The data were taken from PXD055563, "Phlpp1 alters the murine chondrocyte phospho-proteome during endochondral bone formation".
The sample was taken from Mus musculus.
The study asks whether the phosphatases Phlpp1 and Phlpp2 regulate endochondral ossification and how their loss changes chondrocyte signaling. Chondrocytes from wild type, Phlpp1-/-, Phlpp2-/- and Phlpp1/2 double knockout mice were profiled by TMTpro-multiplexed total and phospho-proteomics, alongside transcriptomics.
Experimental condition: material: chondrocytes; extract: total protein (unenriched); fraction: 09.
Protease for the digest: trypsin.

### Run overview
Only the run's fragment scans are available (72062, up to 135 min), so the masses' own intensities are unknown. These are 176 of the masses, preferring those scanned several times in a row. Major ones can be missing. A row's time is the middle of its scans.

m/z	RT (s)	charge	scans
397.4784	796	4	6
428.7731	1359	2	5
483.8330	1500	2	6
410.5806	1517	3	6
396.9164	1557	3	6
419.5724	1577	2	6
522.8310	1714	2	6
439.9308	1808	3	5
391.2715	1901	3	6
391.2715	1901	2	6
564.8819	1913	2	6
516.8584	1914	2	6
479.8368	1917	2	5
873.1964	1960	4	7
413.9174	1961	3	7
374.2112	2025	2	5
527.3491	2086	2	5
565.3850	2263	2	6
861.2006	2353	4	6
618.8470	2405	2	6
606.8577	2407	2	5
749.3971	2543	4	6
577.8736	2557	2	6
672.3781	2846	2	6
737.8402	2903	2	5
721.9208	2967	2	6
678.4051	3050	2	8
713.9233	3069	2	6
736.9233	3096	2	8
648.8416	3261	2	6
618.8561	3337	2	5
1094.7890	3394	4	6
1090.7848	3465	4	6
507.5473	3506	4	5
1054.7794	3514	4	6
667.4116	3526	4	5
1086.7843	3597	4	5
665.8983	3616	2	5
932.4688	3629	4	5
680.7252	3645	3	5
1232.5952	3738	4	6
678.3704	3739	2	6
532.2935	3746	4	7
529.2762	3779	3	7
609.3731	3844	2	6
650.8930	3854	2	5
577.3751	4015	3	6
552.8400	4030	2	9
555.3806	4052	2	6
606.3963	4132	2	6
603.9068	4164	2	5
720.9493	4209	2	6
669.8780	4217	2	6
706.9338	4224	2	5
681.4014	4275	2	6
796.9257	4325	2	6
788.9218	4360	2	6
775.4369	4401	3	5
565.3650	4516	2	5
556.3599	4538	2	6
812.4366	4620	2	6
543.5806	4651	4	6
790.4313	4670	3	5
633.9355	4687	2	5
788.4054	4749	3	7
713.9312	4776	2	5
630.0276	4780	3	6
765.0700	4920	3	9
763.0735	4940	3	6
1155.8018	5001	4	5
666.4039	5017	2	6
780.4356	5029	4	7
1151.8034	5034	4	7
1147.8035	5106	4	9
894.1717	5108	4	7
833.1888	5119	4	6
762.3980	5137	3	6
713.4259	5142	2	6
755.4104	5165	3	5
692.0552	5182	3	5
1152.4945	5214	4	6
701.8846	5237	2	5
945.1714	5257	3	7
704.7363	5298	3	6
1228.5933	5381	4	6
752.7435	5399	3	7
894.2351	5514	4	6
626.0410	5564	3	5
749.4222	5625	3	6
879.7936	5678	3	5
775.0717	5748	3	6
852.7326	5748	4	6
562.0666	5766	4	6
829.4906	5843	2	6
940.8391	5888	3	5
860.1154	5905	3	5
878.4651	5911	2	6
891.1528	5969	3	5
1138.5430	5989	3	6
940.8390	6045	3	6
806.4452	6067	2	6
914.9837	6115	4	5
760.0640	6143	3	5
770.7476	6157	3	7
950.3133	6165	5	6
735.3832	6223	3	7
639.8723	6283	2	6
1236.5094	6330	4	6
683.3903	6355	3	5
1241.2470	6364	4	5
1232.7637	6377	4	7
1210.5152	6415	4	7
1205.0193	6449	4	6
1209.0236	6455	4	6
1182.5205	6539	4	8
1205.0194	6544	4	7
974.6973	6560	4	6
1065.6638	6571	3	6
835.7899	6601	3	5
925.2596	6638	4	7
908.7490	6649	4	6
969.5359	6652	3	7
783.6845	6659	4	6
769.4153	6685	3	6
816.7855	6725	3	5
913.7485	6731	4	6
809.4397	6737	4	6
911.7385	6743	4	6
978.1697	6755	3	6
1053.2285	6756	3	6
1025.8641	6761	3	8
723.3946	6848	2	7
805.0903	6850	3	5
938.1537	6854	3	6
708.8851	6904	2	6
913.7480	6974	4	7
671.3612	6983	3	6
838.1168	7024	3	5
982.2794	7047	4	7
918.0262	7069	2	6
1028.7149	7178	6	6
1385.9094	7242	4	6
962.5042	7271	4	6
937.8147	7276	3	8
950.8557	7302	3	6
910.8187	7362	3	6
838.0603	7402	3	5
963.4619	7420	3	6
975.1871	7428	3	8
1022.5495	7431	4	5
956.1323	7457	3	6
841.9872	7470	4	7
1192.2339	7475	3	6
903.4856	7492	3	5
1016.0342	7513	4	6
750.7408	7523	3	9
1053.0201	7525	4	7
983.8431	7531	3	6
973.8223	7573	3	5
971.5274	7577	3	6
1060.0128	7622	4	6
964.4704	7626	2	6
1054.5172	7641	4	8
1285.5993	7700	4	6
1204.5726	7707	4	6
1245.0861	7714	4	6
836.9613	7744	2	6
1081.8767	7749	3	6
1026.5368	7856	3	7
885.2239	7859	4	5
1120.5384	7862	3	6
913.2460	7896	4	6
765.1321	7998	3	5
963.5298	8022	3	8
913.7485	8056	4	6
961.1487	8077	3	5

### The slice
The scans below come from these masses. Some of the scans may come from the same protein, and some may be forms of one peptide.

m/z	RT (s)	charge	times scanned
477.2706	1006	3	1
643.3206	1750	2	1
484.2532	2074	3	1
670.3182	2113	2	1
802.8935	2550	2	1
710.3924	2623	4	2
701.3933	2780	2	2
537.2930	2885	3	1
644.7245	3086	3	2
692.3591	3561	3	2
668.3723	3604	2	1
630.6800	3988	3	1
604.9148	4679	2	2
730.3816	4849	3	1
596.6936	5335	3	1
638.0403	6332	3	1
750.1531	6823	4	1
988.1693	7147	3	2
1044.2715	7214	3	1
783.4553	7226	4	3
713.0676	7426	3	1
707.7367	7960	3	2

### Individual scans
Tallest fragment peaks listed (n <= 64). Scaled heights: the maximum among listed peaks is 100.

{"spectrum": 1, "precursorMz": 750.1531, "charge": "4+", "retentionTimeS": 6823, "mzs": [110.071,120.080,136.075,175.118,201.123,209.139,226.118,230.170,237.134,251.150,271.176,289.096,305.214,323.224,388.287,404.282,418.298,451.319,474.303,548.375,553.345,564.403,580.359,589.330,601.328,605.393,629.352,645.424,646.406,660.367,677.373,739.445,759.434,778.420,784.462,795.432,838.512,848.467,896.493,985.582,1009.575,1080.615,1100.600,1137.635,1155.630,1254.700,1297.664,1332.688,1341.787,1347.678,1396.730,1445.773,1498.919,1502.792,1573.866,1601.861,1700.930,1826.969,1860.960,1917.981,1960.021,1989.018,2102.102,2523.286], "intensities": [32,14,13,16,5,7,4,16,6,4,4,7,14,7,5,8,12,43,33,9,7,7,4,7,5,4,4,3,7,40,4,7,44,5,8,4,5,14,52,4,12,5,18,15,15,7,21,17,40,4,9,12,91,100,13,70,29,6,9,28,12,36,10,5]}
Possible identities:
#1 [+304.2071]-VQAERPDTMLGVVC[+57.0215]GALHVADVSLR (confident)
Identified fragments: 110.07: imm. H, 175.12: y1, 201.12: int SL, 209.14: int HV-CO, 237.13: int HV, 251.15: int LH, 271.18: y2-NH3, 289.10: int C[+57.0215]GA, 305.21: tag ion, 404.28: b1, 474.30: y4, 589.33: y5, 601.33: b8²⁺, 660.37: y6, 759.43: y7, 896.49: y8, 985.58: b6, 1009.58: y9, 1080.62: y10, 1100.60: b7, 1137.64: y11, 1297.66: y12, 1332.69: b9, 1396.73: y13, 1445.77: b10, 1502.79: b11, 1573.87: a12, 1601.86: b12, 1700.93: b13, 1860.96: b14, 1917.98: b15, 1989.02: b16, 2102.10: b17

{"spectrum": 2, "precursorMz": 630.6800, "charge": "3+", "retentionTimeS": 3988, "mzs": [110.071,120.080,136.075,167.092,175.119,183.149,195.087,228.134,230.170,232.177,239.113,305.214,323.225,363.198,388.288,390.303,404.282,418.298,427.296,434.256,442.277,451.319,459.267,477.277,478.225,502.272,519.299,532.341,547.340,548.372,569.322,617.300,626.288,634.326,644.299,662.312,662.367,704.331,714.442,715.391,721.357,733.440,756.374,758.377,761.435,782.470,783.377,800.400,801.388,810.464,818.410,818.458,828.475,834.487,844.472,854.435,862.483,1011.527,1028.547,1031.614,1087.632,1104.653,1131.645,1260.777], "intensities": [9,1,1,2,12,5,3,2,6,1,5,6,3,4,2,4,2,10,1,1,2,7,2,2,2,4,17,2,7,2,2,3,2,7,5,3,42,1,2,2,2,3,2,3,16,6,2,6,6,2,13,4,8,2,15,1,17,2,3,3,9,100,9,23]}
Possible identities:
#1 [+304.2071]-IEDVTPIPSDSTRR (confident)
Identified fragments: 175.12: y1, 305.21: tag ion, 390.30: a1, 418.30: b1, 502.27: y4-NH3, 519.30: y4, 547.34: b2, 617.30: y5-NH3, 634.33: y5, 644.30: int PSDSTR, 662.37: b3, 704.33: y6-NH3, 721.36: y6, 733.44: a4, 761.44: b4, 800.40: y7-H2O, 801.39: y7-NH3, 818.41: y7, 834.49: a5, 844.47: b5-H2O, 862.48: b5, 1011.53: y9-NH3, 1028.55: y9

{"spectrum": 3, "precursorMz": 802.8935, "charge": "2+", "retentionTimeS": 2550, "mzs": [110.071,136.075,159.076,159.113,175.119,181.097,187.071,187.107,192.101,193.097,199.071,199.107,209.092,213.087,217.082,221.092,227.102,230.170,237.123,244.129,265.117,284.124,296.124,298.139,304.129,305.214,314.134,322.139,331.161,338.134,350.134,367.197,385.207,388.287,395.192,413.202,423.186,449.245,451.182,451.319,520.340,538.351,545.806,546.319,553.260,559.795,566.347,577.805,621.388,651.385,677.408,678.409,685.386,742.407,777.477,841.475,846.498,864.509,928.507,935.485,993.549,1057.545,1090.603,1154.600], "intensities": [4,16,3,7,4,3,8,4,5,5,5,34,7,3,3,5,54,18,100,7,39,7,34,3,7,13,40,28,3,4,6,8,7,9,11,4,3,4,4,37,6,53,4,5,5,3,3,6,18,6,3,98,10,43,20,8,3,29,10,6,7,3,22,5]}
Possible identities:
#1 TYGEPESVGM[+15.9949]SK[+304.2071] (confident)
Identified fragments: 136.08: imm. Y, 237.12: a2, 244.13: int SVG, 265.12: b2, 284.12: int GEP, 296.12: int PES-H2O, 304.13: b3-H2O, 305.21: tag ion, 314.13: int PES, 322.14: b3, 350.13: int YGE, 413.20: int PESV, 423.19: a4, 451.18: b4, 451.32: y1, 520.34: y2-H2O, 538.35: y2, 545.81: y8-CH4SO²⁺, 577.81: y8²⁺, 621.39: y3-CH4SO, 678.41: y4-CH4SO, 685.39: y3, 742.41: y4, 777.48: y5-CH4SO, 841.48: y5, 864.51: y6-CH4SO, 928.51: y6, 993.55: y7-CH4SO, 1057.55: y7, 1090.60: y8-CH4SO, 1154.60: y8

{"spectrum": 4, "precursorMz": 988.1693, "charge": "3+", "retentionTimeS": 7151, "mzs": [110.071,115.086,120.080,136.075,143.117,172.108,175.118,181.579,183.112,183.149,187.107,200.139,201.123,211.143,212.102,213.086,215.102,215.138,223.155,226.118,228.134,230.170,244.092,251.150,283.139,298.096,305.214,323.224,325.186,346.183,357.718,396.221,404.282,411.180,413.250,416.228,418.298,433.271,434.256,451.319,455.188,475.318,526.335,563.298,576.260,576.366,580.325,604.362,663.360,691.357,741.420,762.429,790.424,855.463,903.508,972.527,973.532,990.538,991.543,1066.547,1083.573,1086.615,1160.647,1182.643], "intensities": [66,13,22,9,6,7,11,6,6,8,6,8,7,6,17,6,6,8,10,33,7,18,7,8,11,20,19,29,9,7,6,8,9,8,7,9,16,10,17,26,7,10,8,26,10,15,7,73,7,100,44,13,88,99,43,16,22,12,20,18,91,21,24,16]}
Possible identities:
#1 [+304.2071]-EEQVISLGPQVAEGENVFGVC[+57.0215]HIF (fairly confident)
Identified fragments: 110.07: imm. H, 120.08: imm. F, 283.14: int GPQ, 305.21: tag ion, 325.19: int PQV, 396.22: int LGPQ, 411.18: int C[+57.0215]HI, 416.23: y3, 434.26: b1, 563.30: b2, 576.26: y4, 663.36: a3, 691.36: b3, 762.43: a4, 790.42: b4, 903.51: b5, 972.53: b6-H2O, 990.54: b6, 1160.65: b8

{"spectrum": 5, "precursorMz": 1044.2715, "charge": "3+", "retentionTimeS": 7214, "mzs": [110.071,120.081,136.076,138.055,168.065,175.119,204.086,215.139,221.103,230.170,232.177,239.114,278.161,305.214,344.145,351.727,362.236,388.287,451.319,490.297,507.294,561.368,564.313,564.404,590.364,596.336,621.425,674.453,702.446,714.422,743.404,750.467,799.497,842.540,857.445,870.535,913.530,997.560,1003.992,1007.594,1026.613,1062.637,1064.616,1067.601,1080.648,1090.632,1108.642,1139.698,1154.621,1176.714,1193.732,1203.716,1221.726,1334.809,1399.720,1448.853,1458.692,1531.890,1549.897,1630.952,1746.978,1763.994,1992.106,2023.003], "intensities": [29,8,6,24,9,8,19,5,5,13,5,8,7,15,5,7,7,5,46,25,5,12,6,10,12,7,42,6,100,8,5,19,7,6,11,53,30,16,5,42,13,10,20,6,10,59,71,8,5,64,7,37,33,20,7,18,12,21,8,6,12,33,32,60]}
Possible identities:
#1 [+304.2071]-GQVLPAHTLLNTVDVELIYEGIK[+304.2071] (confident)
Identified fragments: 110.07: imm. H, 136.08: imm. Y, 215.14: int TL, 221.10: int HT-H2O, 239.11: int HT, 305.21: tag ion, 344.15: int DVE, 362.24: b1, 451.32: y1, 490.30: b2, 561.37: a3, 564.40: y2, 621.43: y3, 674.45: a4, 702.45: b4, 750.47: y4, 799.50: b5, 842.54: a6, 870.54: b6, 913.53: y5, 1007.59: b7, 1026.61: y6, 1080.65: a8, 1090.63: b8-H2O, 1108.64: b8, 1139.70: y7, 1193.73: a9, 1203.72: b9-H2O, 1221.73: b9, 1334.81: b10, 1448.85: b11, 1531.89: b12-H2O, 1549.90: b12, 1630.95: b13-H2O, 1746.98: b14-NH3, 1763.99: b14, 1992.11: b16

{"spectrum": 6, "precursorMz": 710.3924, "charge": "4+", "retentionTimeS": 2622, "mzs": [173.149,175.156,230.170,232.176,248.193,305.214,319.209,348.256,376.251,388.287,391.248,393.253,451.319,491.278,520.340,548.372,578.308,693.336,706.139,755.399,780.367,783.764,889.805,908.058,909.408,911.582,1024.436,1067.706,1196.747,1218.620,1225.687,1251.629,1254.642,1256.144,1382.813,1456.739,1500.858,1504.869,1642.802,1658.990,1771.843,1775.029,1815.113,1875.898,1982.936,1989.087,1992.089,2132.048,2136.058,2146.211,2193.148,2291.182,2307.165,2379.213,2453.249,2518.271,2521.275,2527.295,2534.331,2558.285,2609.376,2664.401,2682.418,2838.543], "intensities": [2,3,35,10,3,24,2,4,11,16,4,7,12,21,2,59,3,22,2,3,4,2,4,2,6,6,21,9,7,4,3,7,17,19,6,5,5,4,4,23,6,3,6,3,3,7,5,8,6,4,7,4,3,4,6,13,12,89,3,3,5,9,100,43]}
Possible identities:
#1 [+304.2071]-ADSDSEDK[+304.2071]GEESK[+304.2071]PK[+304.2071] (confident)
Identified fragments: 305.21: tag ion, 348.26: a1, 376.25: b1, 451.32: y1, 491.28: b2, 548.37: y2, 578.31: b3, 693.34: b4, 706.14: prec-NH3⁴⁺, 780.37: b5, 908.06: y8²⁺, 909.41: b6, 1024.44: b7, 1067.71: y4, 1196.75: y5, 1382.81: y7, 1456.74: b8, 1642.80: b10, 1771.84: b11, 1815.11: y8, 2146.21: y11, 2291.18: b13, 2838.54: prec

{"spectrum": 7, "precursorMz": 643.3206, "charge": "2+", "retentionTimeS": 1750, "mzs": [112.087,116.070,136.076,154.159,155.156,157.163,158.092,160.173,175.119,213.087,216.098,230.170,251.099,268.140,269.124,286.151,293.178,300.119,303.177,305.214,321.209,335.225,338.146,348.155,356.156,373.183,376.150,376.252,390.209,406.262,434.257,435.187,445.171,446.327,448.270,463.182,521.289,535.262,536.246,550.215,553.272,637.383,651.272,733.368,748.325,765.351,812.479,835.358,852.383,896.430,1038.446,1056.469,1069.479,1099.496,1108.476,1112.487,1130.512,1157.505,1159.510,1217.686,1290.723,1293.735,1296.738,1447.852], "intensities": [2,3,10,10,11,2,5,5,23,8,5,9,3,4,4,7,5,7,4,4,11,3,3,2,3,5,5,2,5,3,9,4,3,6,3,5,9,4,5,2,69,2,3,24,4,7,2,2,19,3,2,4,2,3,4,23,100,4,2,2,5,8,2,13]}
Possible identities:
#1 [+304.2071]-ESPDYSQR (confident)
Identified fragments: 112.09: imm. R-NH3, 136.08: imm. Y, 158.09: y1-NH3, 175.12: y1, 213.09: int PD, 216.10: int SQ, 286.15: y2-NH3, 300.12: int SPD, 303.18: y2, 305.21: tag ion, 373.18: y3-NH3, 376.15: int PDY, 390.21: y3, 406.26: a1, 434.26: b1, 463.18: int SPDY, 521.29: b2, 535.26: y4-H2O, 536.25: y4-NH3, 553.27: y4, 651.27: y5-NH3, 733.37: b4, 748.33: y6-NH3, 765.35: y6, 835.36: y7-NH3, 852.38: y7, 896.43: b5

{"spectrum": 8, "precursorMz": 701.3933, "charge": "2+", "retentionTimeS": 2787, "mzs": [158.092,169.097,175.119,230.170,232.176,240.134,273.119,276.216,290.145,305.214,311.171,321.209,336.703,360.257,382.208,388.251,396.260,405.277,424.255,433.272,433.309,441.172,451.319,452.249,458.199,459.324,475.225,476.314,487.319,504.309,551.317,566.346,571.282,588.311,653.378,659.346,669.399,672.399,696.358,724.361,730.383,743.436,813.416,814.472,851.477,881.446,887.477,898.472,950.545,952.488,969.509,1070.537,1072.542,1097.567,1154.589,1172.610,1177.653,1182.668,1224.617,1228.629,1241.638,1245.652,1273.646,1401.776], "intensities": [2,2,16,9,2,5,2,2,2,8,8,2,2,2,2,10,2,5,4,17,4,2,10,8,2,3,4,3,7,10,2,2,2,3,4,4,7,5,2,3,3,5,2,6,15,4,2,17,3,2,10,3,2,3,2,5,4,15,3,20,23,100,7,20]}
Possible identities:
#1 [+304.2071]-QAPAAALGQDR (confident)
Identified fragments: 158.09: y1-NH3, 175.12: y1, 240.13: int APA, 273.12: y2-NH3, 290.15: y2, 305.21: tag ion, 311.17: int APAA, 405.28: a1, 424.26: int PAAAL, 433.27: b1, 458.20: y4-NH3, 475.23: y4, 476.31: a2, 504.31: b2, 571.28: y5-NH3, 588.31: y5, 659.35: y6, 672.40: b4, 730.38: y7, 743.44: b5, 814.47: b6, 881.45: y9-NH3, 898.47: y9, 952.49: y10-NH3, 969.51: y10, 1401.78: prec

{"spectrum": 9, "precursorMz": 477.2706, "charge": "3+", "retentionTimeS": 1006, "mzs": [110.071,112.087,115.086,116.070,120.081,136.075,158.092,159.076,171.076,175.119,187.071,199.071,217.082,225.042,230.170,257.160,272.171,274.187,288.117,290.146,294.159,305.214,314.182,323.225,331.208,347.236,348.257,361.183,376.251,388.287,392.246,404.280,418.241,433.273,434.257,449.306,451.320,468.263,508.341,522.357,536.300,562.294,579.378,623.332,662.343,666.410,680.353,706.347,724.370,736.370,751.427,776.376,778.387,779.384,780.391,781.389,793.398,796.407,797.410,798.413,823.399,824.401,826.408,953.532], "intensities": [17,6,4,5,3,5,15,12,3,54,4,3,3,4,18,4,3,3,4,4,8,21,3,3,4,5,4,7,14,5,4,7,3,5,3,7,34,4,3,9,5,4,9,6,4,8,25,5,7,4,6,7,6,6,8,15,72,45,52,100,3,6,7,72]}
Possible identities: unidentified

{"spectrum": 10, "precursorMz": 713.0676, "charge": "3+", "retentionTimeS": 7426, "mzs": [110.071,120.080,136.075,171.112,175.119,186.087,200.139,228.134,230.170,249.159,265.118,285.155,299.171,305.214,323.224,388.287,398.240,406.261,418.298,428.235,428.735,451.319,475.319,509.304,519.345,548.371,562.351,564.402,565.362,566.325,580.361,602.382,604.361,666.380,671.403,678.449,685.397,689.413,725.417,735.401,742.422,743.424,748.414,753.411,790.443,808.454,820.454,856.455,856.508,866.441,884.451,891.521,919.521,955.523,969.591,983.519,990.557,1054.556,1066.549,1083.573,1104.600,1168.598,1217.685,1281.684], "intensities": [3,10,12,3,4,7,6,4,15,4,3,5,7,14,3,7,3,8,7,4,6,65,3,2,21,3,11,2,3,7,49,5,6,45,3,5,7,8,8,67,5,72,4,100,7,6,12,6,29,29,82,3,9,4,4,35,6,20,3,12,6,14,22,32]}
Possible identities:
#1 [+304.2071]-TLM[+15.9949]SMVANLLYEK[+304.2071] (confident)
Identified fragments: 136.08: imm. Y, 171.11: int VA, 186.09: int AN, 200.14: int NL-CO, 228.13: int NL, 285.16: int VAN, 299.17: int ANL, 305.21: tag ion, 398.24: int VANL, 406.26: b1, 451.32: y1, 519.35: b2, 562.35: y2-H2O, 580.36: y2, 602.38: b3-CH4SO, 666.38: b3, 689.41: b4-CH4SO, 725.42: y3-H2O, 735.40: b4-H2O, 743.42: y3, 753.41: b4, 820.45: b5-CH4SO, 856.46: a5, 856.51: y4, 866.44: b5-H2O, 884.45: b5, 919.52: b6-CH4SO, 955.52: a6, 969.59: y5, 983.52: b6, 990.56: b7-CH4SO, 1054.56: b7, 1104.60: b8-CH4SO, 1168.60: b8, 1217.69: b9-CH4SO, 1281.68: b9

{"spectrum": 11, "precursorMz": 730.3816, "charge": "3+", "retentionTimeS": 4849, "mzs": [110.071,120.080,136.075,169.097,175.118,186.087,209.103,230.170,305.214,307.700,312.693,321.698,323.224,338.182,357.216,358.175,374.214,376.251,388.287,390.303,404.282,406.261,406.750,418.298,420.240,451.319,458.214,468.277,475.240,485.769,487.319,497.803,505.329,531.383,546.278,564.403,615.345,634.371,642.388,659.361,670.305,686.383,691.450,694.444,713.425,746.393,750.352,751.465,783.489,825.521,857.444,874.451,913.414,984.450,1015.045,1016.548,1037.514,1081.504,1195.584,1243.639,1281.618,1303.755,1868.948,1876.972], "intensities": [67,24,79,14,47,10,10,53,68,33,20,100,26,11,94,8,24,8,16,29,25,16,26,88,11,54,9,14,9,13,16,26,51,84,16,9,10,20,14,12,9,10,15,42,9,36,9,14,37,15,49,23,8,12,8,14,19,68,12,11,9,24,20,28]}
Possible identities:
#1 [+304.2071]-LIYGQDSAYQSIAHYR (confident)
Identified fragments: 110.07: imm. H, 136.08: imm. Y, 175.12: y1, 305.21: tag ion, 338.18: y2, 390.30: a1, 418.30: b1, 458.21: y3-NH3, 475.24: y3, 531.38: b2, 546.28: y4, 659.36: y5, 694.44: b3, 746.39: y6, 751.47: b4, 874.45: y7, 1037.51: y8, 1195.58: y10

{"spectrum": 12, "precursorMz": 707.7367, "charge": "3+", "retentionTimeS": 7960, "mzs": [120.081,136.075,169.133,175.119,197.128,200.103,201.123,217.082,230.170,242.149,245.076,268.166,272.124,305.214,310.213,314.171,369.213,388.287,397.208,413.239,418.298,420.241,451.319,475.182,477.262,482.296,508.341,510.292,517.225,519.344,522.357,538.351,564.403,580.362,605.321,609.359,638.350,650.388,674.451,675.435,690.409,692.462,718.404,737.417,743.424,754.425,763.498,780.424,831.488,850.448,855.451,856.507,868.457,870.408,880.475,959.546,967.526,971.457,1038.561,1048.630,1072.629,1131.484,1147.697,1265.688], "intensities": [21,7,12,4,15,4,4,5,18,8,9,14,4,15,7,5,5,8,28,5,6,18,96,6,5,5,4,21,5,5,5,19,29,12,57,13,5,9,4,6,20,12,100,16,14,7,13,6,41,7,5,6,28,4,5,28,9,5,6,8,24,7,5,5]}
Against scan 10, the neutral mass is about 15.99 Da lighter. The peaks in common include that scan's b2, y1, y2, y3 and y4. Moved by the same mass: that scan's b3 to 650.39, b4 to 737.42, b5 to 868.46, b6 to 967.53, b7 to 1038.56.
Possible identities:
#1 [+304.2071]-TLMSMVANLLYEK[+304.2071] (confident)
Identified fragments: 136.08: imm. Y, 305.21: tag ion, 420.24: y4-NH3²⁺, 451.32: y1, 519.34: b2, 580.36: y2, 650.39: b3, 737.42: b4, 743.42: y3, 850.45: b5-H2O, 856.51: y4, 868.46: b5, 967.53: b6, 1038.56: b7, 1265.69: b9

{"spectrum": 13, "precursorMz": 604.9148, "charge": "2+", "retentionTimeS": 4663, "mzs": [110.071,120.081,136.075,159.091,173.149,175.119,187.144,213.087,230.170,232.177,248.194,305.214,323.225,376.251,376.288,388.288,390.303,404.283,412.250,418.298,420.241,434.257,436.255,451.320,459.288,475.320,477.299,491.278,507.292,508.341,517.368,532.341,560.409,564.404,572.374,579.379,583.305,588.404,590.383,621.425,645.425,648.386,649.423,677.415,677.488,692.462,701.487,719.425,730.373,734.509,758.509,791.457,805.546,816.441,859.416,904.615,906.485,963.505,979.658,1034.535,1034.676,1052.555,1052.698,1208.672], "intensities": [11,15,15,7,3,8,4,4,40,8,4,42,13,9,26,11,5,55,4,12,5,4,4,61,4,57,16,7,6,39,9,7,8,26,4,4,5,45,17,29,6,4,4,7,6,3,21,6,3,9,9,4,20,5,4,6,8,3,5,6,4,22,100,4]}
Possible identities: unknown

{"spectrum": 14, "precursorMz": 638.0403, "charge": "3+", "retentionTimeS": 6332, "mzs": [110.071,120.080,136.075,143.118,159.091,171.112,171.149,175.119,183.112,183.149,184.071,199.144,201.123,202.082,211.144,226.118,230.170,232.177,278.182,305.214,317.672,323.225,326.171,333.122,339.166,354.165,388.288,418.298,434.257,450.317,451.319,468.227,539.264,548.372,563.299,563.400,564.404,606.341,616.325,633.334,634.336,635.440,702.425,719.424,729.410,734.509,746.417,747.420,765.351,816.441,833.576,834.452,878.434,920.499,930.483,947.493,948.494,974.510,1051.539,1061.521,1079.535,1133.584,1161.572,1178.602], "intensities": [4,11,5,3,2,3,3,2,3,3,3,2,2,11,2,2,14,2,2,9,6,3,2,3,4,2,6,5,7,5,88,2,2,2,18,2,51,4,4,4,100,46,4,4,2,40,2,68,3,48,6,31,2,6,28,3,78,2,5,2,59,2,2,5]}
Possible identities:
#1 [+304.2071]-EEAISNMVVALK[+304.2071] (confident)
Identified fragments: 143.12: int VA-CO, 171.11: int VA, 171.15: int VV-CO, 183.11: int IS-H2O, 184.07: int SN-H2O, 199.14: int VV, 201.12: int IS, 202.08: int SN, 305.21: tag ion, 333.12: int SNM, 434.26: b1, 451.32: y1, 563.30: b2, 564.40: y2, 606.34: a3, 616.33: b3-H2O, 634.34: b3, 635.44: y3, 719.42: a4, 729.41: b4-H2O, 734.51: y4, 747.42: b4, 816.44: b5-H2O, 833.58: y5, 834.45: b5, 920.50: a6, 930.48: b6-H2O, 948.49: b6, 1051.54: a7, 1061.52: b7-H2O, 1079.54: b7, 1161.57: b8-NH3, 1178.60: b8

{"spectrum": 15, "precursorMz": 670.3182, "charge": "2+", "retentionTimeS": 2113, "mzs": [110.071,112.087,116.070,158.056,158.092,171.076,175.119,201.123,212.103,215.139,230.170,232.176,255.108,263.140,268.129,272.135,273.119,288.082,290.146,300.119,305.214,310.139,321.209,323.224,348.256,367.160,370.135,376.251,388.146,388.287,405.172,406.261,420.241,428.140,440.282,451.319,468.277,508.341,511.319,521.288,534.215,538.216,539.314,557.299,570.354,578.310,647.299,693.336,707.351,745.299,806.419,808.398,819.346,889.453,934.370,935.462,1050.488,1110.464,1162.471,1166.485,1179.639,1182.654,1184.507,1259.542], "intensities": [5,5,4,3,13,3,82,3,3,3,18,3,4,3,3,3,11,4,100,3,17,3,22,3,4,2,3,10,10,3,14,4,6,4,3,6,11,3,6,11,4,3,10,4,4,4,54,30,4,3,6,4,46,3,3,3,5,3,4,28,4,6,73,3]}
Possible identities:
#1 [+304.2071]-TDGDIEDDR (confident)
Identified fragments: 112.09: imm. R-NH3, 158.09: y1-NH3, 175.12: y1, 272.14: y2-H2O, 273.12: y2-NH3, 288.08: int DGD, 290.15: y2, 305.21: tag ion, 388.15: y3-NH3, 405.17: y3, 406.26: b1, 521.29: b2, 534.22: y4, 578.31: b3, 647.30: y5, 693.34: b4, 745.30: y6-NH3, 806.42: b5, 819.35: y7, 934.37: y8, 935.46: b6, 1050.49: b7

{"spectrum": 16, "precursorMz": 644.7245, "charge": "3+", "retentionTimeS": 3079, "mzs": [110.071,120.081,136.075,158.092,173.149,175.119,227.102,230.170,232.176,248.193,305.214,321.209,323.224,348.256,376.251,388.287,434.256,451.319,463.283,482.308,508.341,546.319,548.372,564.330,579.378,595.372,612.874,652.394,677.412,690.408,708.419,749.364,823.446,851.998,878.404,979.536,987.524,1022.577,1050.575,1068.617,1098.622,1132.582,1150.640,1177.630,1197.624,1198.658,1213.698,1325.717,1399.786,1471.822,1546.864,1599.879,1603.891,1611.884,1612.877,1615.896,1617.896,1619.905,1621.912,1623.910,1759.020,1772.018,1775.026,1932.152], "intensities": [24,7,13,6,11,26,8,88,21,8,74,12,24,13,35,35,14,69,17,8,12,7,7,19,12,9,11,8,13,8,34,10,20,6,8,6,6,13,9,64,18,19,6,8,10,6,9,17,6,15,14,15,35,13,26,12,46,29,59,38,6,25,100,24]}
Possible identities:
#1 [+304.2071]-ASTLK[+304.2071]DEQK[+304.2071] (confident)
Identified fragments: 305.21: tag ion, 348.26: a1, 376.25: b1, 451.32: y1, 463.28: b2, 546.32: b3-H2O, 564.33: b3, 579.38: y2, 612.87: b6²⁺, 677.41: b4, 690.41: y3-H2O, 708.42: y3, 823.45: y4, 1932.15: prec

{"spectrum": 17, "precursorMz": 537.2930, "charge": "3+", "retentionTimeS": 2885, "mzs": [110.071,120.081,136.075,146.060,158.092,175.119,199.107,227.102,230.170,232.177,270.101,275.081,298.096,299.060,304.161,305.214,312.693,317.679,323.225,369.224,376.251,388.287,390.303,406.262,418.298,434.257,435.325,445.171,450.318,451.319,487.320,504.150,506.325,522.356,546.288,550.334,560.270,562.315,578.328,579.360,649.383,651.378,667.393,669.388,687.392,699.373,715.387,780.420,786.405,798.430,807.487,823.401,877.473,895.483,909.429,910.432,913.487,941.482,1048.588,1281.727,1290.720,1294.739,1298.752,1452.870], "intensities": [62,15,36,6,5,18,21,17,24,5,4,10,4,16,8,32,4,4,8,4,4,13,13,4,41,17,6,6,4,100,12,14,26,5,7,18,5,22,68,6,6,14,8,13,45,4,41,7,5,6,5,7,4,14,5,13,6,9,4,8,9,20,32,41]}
Possible identities: none found

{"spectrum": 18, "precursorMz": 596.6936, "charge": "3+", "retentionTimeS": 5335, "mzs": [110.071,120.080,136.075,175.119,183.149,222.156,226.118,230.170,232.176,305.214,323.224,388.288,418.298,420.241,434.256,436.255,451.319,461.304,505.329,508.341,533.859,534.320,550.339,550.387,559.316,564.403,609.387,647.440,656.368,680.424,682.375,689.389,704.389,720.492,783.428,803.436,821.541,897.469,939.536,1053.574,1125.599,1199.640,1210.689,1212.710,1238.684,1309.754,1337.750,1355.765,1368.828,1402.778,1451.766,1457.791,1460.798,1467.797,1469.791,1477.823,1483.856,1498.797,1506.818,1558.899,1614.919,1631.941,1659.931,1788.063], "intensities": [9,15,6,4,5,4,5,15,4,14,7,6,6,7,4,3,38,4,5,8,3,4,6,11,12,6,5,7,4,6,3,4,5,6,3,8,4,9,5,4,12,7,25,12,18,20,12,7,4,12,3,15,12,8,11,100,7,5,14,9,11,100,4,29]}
Possible identities:
#1 [+304.2071]-DRPFFTGLVK[+304.2071] (confident)
Identified fragments: 120.08: imm. F, 305.21: tag ion, 420.24: b1, 451.32: y1, 550.39: y2, 559.32: b2-NH3, 656.37: b3-NH3, 720.49: y4, 803.44: b4-NH3, 821.54: y5, 1125.60: b7, 1210.69: a8, 1238.68: b8, 1309.75: a9, 1337.75: b9, 1368.83: y9, 1788.06: prec

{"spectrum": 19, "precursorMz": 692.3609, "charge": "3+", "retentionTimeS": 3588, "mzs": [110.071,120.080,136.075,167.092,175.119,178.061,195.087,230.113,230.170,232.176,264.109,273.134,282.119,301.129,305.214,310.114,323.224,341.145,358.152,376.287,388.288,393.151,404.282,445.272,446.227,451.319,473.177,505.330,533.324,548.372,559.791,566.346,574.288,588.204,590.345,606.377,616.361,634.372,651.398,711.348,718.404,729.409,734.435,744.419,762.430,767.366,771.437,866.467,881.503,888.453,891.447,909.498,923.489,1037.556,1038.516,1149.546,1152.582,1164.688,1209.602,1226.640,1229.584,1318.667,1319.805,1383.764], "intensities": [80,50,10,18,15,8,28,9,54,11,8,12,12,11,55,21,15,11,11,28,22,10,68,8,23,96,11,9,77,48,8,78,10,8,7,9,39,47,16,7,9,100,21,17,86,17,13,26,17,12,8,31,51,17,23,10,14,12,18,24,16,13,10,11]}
Possible identities:
#1 [+304.2071]-VETQFQN[+0.9840]GHYDK[+304.2071] (confident)
Identified fragments: 110.07: imm. H, 120.08: imm. F, 136.08: imm. Y, 167.09: int GH-CO, 195.09: int GH, 230.11: int TQ, 273.13: int HY-CO, 301.13: int HY, 305.21: tag ion, 310.11: int N[+0.9840]GH, 358.15: int GHY, 376.29: a1, 404.28: b1, 451.32: y1, 473.18: int N[+0.9840]GHY, 505.33: a2, 533.32: b2, 566.35: y2, 606.38: a3, 616.36: b3-H2O, 634.37: b3, 729.41: y3, 734.44: a4, 744.42: b4-H2O, 762.43: b4, 866.47: y4, 881.50: a5, 909.50: b5, 923.49: y5, 1037.56: b6, 1038.52: y6, 1149.55: y7-NH3, 1152.58: b7, 1209.60: b8

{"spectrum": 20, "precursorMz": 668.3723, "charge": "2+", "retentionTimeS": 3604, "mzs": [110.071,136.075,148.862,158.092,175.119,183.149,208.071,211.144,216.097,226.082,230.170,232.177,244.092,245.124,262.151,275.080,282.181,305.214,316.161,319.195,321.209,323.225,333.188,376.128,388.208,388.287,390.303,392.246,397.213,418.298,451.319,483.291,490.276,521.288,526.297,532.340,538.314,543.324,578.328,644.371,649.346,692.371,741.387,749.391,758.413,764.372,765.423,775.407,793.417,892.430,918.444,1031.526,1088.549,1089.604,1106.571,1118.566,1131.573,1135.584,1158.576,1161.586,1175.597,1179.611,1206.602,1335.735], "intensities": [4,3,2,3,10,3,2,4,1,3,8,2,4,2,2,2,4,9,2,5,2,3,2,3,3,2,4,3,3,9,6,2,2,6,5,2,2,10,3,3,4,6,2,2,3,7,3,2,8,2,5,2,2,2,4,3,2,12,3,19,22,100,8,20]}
Possible identities:
#1 [+304.2071]-LC[+57.0215]NTPLASR (confident)
Identified fragments: 158.09: y1-NH3, 175.12: y1, 245.12: y2-NH3, 262.15: y2, 282.18: int PLA, 305.21: tag ion, 316.16: y3-NH3, 333.19: y3, 376.13: int C[+57.0215]NT, 390.30: a1, 418.30: b1, 526.30: y5-NH3, 543.32: y5, 578.33: b2, 644.37: y6, 692.37: b3, 741.39: y7-NH3, 758.41: y7, 765.42: a4, 775.41: b4-H2O, 793.42: b4, 918.44: y8, 1335.74: prec

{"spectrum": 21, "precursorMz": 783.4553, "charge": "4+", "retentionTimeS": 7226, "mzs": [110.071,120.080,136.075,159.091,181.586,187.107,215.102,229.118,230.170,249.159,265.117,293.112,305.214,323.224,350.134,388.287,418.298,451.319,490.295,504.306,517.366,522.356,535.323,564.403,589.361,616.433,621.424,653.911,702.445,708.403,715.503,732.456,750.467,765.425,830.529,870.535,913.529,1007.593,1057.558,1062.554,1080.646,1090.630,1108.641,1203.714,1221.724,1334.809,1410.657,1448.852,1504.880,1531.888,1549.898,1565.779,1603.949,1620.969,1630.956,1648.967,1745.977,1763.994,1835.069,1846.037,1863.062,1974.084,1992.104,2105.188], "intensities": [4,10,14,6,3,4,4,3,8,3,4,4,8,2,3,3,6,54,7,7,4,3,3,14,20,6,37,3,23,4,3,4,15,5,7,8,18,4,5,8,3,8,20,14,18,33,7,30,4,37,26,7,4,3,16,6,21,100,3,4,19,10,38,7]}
The same neutral mass as scan 5, in a different charge state and at about the same time. Recurring here: that scan's b12, b14, b16, y1, y2, y3, y4 and y5.
Possible identities:
#1 [+304.2071]-GQVLPAHTLLNTVDVELIYEGIK[+304.2071] (confident)
Identified fragments: 110.07: imm. H, 136.08: imm. Y, 187.11: int VD-CO, 215.10: int VD, 229.12: int VE, 265.12: int YE-CO, 293.11: int YE, 305.21: tag ion, 350.13: int YEG, 451.32: y1, 490.30: b2, 564.40: y2, 589.36: b3, 621.42: y3, 702.45: b4, 732.46: y4-H2O, 750.47: y4, 870.54: b6, 913.53: y5, 1007.59: b7, 1080.65: a8, 1090.63: b8-H2O, 1108.64: b8, 1203.71: b9-H2O, 1221.72: b9, 1334.81: b10, 1448.85: b11, 1531.89: b12-H2O, 1549.90: b12, 1620.97: a13, 1630.96: b13-H2O, 1648.97: b13, 1745.98: b14-H2O, 1763.99: b14, 1835.07: a15, 1846.04: b15-NH3, 1863.06: b15, 1974.08: b16-H2O, 1992.10: b16, 2105.19: b17

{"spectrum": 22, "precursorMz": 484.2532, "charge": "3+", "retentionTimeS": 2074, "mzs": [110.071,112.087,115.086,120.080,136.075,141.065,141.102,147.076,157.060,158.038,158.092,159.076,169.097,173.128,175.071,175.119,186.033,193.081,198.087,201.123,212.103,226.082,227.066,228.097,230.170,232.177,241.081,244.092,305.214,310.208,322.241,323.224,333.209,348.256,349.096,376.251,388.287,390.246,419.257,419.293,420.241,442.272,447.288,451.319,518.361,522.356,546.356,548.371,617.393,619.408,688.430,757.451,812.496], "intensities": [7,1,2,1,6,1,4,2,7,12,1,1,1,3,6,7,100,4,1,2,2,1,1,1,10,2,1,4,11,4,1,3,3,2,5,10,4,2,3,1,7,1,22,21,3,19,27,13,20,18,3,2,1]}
Possible identities: no reliable match

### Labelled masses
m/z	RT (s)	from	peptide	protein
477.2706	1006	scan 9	no label	-
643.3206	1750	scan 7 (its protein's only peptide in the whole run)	[+304.2071]-ESPDYSQR	Csad (rests on one peptide)
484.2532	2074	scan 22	no label	-
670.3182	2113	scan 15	[+304.2071]-TDGDIEDDR	Acaca
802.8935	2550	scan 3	TYGEPESVGM[+15.9949]SK[+304.2071]	Emd
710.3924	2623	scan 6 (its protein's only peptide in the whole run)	[+304.2071]-ADSDSEDK[+304.2071]GEESK[+304.2071]PK[+304.2071]	Cbx1 (rests on one peptide)
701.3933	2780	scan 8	[+304.2071]-QAPAAALGQDR	Emd
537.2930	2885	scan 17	no label	-
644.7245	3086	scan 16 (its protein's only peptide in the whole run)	[+304.2071]-ASTLK[+304.2071]DEQK[+304.2071]	Trappc11 (rests on one peptide)
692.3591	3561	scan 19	[+304.2071]-VETQFQN[+0.9840]GHYDK[+304.2071]	Acaca
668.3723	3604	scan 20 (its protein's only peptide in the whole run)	[+304.2071]-LC[+57.0215]NTPLASR	Zfpl1 (rests on one peptide)
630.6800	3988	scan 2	[+304.2071]-IEDVTPIPSDSTRR	Rps14
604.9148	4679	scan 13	no label	-
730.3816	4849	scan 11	[+304.2071]-LIYGQDSAYQSIAHYR	Emd
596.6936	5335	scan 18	[+304.2071]-DRPFFTGLVK[+304.2071]	Nme1nme2
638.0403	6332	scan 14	[+304.2071]-EEAISNMVVALK[+304.2071]	Acaca (or a close relative)
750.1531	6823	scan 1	[+304.2071]-VQAERPDTMLGVVC[+57.0215]GALHVADVSLR	Acaca
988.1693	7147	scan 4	[+304.2071]-EEQVISLGPQVAEGENVFGVC[+57.0215]HIF	Rps14
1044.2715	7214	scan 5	[+304.2071]-GQVLPAHTLLNTVDVELIYEGIK[+304.2071]	Acaca
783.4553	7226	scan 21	[+304.2071]-GQVLPAHTLLNTVDVELIYEGIK[+304.2071]	Acaca
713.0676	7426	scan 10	[+304.2071]-TLM[+15.9949]SMVANLLYEK[+304.2071]	Psmb3
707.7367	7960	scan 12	[+304.2071]-TLMSMVANLLYEK[+304.2071]	Psmb3

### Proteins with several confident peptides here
- Scans 1, 5, 14, 15, 19 and 21: 5 peptides of Acetyl-CoA carboxylase 1 (Acaca, Q5SWU9). These scans cover residues 567-578, 620-644, 657-679, 996-1007 and 1294-1302 of its 2345 residues. 1 of the peptides could also come from a close relative.
- Scans 2 and 4: 2 peptides of Small ribosomal subunit protein uS11 (Rps14, P62264). These scans cover residues 11-34 and 129-142 of its 151 residues.
- Scans 3, 8 and 11: 3 peptides of Emerin (Emd, O08579). These scans cover residues 105-116, 153-168 and 212-222 of its 259 residues.